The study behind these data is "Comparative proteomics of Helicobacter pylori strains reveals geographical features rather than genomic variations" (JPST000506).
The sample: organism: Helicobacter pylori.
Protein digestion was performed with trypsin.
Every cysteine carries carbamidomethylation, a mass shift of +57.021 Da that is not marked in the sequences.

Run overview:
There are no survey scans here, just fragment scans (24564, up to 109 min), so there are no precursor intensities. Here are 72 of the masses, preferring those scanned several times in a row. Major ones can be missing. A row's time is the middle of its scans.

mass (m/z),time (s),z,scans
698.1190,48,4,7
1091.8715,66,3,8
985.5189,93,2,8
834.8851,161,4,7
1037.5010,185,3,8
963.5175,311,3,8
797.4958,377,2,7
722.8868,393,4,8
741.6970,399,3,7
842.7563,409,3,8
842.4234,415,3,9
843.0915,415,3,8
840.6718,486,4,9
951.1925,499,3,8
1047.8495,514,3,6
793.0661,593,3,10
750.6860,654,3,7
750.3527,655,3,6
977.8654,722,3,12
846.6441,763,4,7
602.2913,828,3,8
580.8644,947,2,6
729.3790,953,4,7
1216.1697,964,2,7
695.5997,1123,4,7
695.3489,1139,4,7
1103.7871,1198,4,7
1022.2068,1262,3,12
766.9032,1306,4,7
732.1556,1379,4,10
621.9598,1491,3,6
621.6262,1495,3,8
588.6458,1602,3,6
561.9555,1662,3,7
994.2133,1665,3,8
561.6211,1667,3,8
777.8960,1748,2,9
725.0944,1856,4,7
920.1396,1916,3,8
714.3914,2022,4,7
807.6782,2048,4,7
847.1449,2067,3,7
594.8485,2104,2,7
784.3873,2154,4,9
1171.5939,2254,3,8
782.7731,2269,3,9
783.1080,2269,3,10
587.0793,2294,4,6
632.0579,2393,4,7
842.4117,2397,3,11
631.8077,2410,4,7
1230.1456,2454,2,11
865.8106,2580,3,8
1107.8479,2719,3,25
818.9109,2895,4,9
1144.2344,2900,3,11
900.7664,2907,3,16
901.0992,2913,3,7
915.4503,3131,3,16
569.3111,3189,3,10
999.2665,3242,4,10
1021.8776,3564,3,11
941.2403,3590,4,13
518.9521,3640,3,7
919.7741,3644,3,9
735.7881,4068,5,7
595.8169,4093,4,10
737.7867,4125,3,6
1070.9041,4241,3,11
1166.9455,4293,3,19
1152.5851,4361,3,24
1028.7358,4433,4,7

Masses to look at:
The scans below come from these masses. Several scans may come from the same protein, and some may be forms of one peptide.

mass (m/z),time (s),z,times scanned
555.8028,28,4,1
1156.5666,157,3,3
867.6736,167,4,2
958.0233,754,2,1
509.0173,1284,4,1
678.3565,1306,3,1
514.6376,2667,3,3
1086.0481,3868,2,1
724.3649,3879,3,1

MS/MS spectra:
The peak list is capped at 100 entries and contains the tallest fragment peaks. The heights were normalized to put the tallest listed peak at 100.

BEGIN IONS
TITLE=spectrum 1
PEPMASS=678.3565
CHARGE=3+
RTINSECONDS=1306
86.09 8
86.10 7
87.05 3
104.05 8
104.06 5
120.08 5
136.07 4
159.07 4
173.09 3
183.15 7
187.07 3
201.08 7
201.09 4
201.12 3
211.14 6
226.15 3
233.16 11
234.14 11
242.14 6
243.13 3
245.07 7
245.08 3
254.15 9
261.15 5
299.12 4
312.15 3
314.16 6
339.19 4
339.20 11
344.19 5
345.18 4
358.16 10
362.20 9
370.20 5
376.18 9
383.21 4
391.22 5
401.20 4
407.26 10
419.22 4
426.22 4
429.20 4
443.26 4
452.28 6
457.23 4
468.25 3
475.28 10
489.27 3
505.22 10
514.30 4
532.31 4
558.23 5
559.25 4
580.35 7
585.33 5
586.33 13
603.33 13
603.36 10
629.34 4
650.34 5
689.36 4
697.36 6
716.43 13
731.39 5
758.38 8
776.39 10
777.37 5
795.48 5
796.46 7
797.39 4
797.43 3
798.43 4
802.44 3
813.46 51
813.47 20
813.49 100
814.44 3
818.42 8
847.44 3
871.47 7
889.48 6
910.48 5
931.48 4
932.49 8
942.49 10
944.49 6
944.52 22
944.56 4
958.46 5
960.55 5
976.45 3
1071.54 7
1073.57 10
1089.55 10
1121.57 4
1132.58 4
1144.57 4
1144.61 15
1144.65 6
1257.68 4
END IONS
Sequence: GTIFLDEIAEMPLQLQSK
ID confidence: toss-up
Next best: GTIFLDEIAEMPIQLQSK, toss-up
Mass alone cannot separate the I and L versions.
From: Transcriptional regulatory protein FlgR (flgR, O25408)
Interpreted peaks for the leading candidate: 362.20 [y3], 475.28 [y4], 603.36 [y5], 716.43 [y6], 813.49 [y7], 944.52 [y8], 1073.57 [y9], 1144.61 [y10], 1257.68 [y11], 629.34 [y11++], 532.31 [b5], 776.39 [b7], 889.48 [b8], 1089.55 [b10], 344.19 [y3-H2O], 345.18 [y3-NH3], 173.09 [y3-NH3++], 585.33 [y5-H2O], 586.33 [y5-NH3], 795.48 [y7-H2O], 796.46 [y7-NH3], 254.15 [b3-H2O], 514.30 [b5-H2O], 758.38 [b7-H2O], 871.47 [b8-H2O], 942.49 [b9-H2O], 1071.54 [b10-H2O], 201.09 [int(AE)], 243.13 [int(EI)], 245.08 [int(DE)], 339.20 [int(PLQ)], 429.20 [int(DEIA)], 580.35 [int(PLQLQ)], 86.10 [L/I immonium], 120.08 [F immonium]

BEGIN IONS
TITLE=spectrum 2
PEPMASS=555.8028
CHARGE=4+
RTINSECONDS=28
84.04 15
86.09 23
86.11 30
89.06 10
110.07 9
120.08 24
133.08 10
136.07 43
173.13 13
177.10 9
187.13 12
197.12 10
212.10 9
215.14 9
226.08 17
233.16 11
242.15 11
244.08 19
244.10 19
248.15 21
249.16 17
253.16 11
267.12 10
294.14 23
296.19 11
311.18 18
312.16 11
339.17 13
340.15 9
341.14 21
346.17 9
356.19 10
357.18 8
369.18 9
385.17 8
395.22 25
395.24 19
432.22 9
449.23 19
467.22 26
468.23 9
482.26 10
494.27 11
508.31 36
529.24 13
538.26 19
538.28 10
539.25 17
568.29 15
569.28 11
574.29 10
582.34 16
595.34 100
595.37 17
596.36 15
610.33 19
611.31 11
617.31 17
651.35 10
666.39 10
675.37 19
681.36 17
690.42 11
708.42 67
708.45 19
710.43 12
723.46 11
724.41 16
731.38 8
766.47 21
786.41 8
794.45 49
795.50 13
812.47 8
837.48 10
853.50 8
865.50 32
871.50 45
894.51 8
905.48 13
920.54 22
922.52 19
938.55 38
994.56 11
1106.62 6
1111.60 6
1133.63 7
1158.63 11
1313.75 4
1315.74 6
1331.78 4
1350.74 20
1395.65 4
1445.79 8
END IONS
Sequence: ENIQALLRPDQAYLSLFTK
ID confidence: very likely
Next best: none in contention
From: Probable GTP-binding protein EngB (engB, A0A7K1NZ81)
Interpreted peaks: 508.31 [y4], 595.34 [y5], 708.42 [y6], 871.50 [y7], 357.18 [b3], 938.55 [b8], 675.37 [b12++], 690.42 [y6-H2O], 339.17 [b3-H2O], 340.15 [b3-NH3], 467.22 [b4-H2O], 538.26 [b5-H2O], 539.25 [b5-NH3], 651.35 [b6-H2O], 920.54 [b8-H2O], 341.14 [int(PDQ)], 84.04 [E-H2O immonium]

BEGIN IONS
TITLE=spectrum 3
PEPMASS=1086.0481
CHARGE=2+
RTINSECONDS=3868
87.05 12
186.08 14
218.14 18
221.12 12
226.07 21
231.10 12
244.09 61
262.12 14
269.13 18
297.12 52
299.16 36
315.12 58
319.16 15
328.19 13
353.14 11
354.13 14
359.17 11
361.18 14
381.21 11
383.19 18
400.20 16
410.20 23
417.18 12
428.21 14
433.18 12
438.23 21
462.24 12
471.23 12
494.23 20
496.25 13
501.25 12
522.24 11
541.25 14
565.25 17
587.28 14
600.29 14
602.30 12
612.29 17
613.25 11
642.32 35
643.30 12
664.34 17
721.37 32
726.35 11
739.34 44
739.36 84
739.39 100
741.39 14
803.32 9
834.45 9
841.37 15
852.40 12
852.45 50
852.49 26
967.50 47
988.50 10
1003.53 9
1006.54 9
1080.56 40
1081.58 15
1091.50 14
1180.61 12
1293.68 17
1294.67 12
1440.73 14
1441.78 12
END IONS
Sequence: ENALTTTFNVIDLPGFGYAK
ID confidence: toss-up
Next best: ENALMATFNVIDLPGFGYAK, long shot
Different peptides fit this precursor.
Interpreted peaks for the leading candidate: 381.21 [y3], 438.23 [y4], 642.32 [y6], 739.39 [y7], 852.45 [y8], 967.50 [y9], 1080.56 [y10], 1293.68 [y12], 1440.73 [y13], 428.21 [b4], 297.12 [b3-H2O], 410.20 [b4-H2O], 612.29 [b6-H2O], 262.12 [int(GFG)], 361.18 [int(FNV)]

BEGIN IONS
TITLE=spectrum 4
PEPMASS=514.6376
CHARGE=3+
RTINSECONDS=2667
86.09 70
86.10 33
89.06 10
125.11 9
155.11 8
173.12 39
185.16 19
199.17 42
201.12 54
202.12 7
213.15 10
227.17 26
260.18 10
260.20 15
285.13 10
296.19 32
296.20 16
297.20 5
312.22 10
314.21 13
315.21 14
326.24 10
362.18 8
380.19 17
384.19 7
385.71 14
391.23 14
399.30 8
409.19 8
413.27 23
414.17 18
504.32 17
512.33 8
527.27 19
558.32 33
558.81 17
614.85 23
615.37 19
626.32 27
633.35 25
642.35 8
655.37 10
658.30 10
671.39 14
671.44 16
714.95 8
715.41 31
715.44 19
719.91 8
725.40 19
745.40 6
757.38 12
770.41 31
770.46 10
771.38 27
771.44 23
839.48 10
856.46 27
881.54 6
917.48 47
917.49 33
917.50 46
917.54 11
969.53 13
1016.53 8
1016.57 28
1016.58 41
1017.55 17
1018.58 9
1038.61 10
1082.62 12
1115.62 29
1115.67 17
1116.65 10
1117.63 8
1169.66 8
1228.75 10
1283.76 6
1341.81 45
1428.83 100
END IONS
Sequence: LSLIVVFHEIMLK
ID confidence: near certain
Next best: none in contention
From: Uncharacterized protein (B0X69_02075, A0A2A6TCI9)
Interpreted peaks: 260.20 [y2], 391.23 [y3], 504.32 [y4], 633.35 [y5], 770.41 [y6], 385.71 [y6++], 917.49 [y7], 1016.57 [y8], 1115.62 [y9], 558.32 [y9++], 614.85 [y10++], 1341.81 [y11], 671.39 [y11++], 1428.83 [y12], 314.21 [b3], 1038.61 [b9], 296.20 [b3-H2O], 362.18 [int(HEI-H2O)], 380.19 [int(HEI)], 414.17 [int(FHE)]

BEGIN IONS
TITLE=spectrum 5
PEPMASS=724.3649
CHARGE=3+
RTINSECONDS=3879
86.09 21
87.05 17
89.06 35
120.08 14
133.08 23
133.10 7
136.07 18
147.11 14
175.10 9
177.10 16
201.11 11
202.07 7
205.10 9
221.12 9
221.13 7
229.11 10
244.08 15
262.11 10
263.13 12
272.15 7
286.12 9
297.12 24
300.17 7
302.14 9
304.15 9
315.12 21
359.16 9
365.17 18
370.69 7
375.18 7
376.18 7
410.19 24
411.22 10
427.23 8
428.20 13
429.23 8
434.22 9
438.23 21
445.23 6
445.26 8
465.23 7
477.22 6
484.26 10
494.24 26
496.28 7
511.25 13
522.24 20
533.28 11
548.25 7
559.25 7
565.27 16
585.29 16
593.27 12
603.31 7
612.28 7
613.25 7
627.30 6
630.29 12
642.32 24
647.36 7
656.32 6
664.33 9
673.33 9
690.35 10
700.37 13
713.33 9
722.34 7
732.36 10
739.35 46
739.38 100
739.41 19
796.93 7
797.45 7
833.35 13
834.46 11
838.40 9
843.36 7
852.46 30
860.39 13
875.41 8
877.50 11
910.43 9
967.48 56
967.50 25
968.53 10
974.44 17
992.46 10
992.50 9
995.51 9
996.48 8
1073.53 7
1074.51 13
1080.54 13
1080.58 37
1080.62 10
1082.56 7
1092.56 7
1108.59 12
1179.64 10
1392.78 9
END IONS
Sequence: ENALMATFNVIDLPGFGYAK
ID confidence: very likely
Next best: ENALTTTFNVIDLPGFGYAK, long shot
Different peptides fit this precursor.
From: Probable GTP-binding protein EngB (engB, A0A7K1NZ81)
Interpreted peaks for the leading candidate: 438.23 [y4], 585.29 [y5], 642.32 [y6], 739.38 [y7], 852.46 [y8], 967.48 [y9], 1080.58 [y10], 1179.64 [y11], 559.25 [b5], 630.29 [b6], 992.46 [b9], 722.34 [y7-NH3], 297.12 [b3-H2O], 612.28 [b6-H2O], 613.25 [b6-NH3], 713.33 [b7-H2O], 860.39 [b8-H2O], 974.44 [b9-H2O], 1073.53 [b10-H2O], 1074.51 [b10-NH3], 593.27 [int(PGFGYA)], 120.08 [F immonium]

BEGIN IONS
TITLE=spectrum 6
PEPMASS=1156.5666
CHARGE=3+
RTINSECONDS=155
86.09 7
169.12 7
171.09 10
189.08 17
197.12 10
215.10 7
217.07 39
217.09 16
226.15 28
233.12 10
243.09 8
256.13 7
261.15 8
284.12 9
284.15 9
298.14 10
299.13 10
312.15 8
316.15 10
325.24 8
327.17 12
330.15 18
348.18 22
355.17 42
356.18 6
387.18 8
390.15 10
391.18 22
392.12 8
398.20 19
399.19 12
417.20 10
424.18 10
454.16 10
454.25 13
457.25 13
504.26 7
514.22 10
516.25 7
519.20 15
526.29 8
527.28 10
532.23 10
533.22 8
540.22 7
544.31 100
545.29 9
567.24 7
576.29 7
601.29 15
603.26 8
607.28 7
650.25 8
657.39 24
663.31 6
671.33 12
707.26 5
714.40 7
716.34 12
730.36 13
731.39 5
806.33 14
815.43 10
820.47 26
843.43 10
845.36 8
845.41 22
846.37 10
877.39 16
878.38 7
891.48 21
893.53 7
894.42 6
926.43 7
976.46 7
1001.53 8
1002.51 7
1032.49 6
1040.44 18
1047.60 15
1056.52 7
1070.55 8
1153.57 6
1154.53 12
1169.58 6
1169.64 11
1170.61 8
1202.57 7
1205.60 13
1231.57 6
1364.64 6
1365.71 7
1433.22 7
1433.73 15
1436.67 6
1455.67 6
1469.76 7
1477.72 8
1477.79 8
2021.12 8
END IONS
Sequence: SELSDAPAWVFEDPKVPYEEMGVAYIPVSNK
ID confidence: very likely
Next best: none in contention
From: a variant or close relative of Uncharacterized protein (B0X69_02075, A0A2A6TCI9)
Interpreted peaks: 544.31 [y5], 657.39 [y6], 820.47 [y7], 891.48 [y8], 1047.60 [y10], 1433.22 [y25++], 417.20 [b4], 532.23 [b5], 603.26 [b6], 527.28 [y5-NH3], 1002.51 [y18-NH3++], 312.15 [b3-H2O], 399.19 [b4-H2O], 514.22 [b5-H2O], 926.43 [b17-NH3++], 189.08 [a2], 316.15 [int(LSD)], 504.26 [int(AWVF)], 519.20 [int(PYEE)], 730.36 [int(PAWVFE)]

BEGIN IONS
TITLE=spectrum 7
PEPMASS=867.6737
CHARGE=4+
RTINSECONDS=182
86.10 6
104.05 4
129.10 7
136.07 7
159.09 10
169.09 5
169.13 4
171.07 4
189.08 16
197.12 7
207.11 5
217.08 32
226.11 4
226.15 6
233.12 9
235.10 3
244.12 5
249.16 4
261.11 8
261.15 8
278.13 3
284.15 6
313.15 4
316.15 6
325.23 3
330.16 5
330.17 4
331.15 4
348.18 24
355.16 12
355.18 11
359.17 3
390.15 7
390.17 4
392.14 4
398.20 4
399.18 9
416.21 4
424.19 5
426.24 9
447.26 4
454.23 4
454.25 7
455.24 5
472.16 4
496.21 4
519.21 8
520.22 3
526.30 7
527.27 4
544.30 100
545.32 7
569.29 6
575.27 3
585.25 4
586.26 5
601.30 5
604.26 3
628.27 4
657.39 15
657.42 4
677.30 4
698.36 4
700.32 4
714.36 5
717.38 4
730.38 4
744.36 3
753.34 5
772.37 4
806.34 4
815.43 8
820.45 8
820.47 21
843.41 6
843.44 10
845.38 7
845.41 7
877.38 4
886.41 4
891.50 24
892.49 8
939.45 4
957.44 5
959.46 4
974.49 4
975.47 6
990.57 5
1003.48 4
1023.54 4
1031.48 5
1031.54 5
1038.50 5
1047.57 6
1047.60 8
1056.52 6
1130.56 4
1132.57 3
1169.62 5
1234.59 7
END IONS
The same neutral mass as scan 6, in a different charge state and at about the same time. The peaks in common include scan 6's y5, y6 and y8.
Sequence: SELSDAPAWVFEDPKVPYEEMGVAYIPVSNK
ID confidence: very likely
Next best: none in contention
From: a variant or close relative of Uncharacterized protein (B0X69_02075, A0A2A6TCI9)
Interpreted peaks: 261.15 [y2], 348.18 [y3], 447.26 [y4], 544.30 [y5], 657.39 [y6], 820.45 [y7], 891.50 [y8], 990.57 [y9], 1047.57 [y10], 330.17 [b3], 700.32 [b7], 957.44 [b9], 1056.52 [b10], 129.10 [y1-H2O], 526.30 [y5-H2O], 399.18 [b4-H2O], 585.25 [b6-H2O], 753.34 [b8-H2O], 1038.50 [b10-H2O], 325.23 [int(PKV)], 355.16 [int(DAPA)], 355.18 [int(PAW)], 519.21 [int(PYEE)], 86.10 [L/I immonium], 104.05 [M immonium]

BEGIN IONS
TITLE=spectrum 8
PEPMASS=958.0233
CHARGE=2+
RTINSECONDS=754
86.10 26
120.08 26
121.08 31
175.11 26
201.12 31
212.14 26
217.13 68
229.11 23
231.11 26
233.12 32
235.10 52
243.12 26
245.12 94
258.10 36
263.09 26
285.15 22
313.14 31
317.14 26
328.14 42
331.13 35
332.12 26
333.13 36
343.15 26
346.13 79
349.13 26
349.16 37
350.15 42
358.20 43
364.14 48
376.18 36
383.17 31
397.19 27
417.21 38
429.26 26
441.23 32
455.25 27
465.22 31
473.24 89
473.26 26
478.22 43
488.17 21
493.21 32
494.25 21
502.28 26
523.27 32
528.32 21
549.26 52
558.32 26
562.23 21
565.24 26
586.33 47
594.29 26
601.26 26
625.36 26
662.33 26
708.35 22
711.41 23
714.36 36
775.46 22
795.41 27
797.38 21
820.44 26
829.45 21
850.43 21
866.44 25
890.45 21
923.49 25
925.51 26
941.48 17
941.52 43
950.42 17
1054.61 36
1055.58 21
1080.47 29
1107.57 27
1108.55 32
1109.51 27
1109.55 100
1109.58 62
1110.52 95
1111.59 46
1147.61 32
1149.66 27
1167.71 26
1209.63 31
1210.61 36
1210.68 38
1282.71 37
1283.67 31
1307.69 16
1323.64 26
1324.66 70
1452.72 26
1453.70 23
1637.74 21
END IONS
Sequence: no confident match

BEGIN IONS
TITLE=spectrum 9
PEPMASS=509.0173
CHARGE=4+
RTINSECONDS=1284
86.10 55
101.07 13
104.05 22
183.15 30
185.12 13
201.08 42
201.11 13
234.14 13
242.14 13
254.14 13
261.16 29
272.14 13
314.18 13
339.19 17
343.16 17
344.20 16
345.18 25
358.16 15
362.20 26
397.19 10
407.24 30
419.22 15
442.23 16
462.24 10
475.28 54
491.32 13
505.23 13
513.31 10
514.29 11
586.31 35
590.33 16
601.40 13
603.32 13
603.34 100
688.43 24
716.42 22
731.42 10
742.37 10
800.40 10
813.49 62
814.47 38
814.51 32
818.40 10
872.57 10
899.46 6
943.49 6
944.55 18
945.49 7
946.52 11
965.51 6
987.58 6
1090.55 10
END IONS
Sequence: GTIFLDEIAEMPLQLQSK
ID confidence: long shot
Next best: GTIFLDEIAEMPIQLQSK, long shot
Mass alone cannot separate the I and L versions.
From: Transcriptional regulatory protein FlgR (flgR, O25408), if the peptide is right
Interpreted peaks for the leading candidate: 234.14 [y2], 362.20 [y3], 475.28 [y4], 603.34 [y5], 716.42 [y6], 813.49 [y7], 407.24 [y7++], 419.22 [b4], 344.20 [y3-H2O], 345.18 [y3-NH3], 586.31 [y5-NH3], 742.37 [y13-H2O++], 514.29 [b5-H2O], 261.16 [int(IF)], 505.23 [int(FLDE)], 86.10 [L/I immonium], 104.05 [M immonium]

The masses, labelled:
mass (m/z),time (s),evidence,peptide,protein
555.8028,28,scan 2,ENIQALLRPDQAYLSLFTK,engB
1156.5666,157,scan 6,SELSDAPAWVFEDPKVPYEEMGVAYIPVSNK,a variant or close relative of Uncharacterized protein (A0A2A6TCI9)
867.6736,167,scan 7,SELSDAPAWVFEDPKVPYEEMGVAYIPVSNK,a variant or close relative of Uncharacterized protein (A0A2A6TCI9)
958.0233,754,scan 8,unassigned,-
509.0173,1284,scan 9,GTIFLDEIAEMPLQLQSK (only a guess),"flgR, if the peptide is right"
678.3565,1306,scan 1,GTIFLDEIAEMPLQLQSK (I or L uncertain),flgR
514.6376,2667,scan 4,LSLIVVFHEIMLK,Uncharacterized protein (A0A2A6TCI9)
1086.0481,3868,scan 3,ENALTTTFNVIDLPGFGYAK (uncertain),-
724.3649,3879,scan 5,ENALMATFNVIDLPGFGYAK,engB

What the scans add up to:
- Scans 2 and 5: 2 peptides of Probable GTP-binding protein EngB (engB, A0A7K1NZ81). These scans cover residues 73-92 and 137-155 of its 208 residues.
- Scans 4, 6 and 7: 2 peptides of Uncharacterized protein (B0X69_02075, A0A2A6TCI9) or of its close relatives.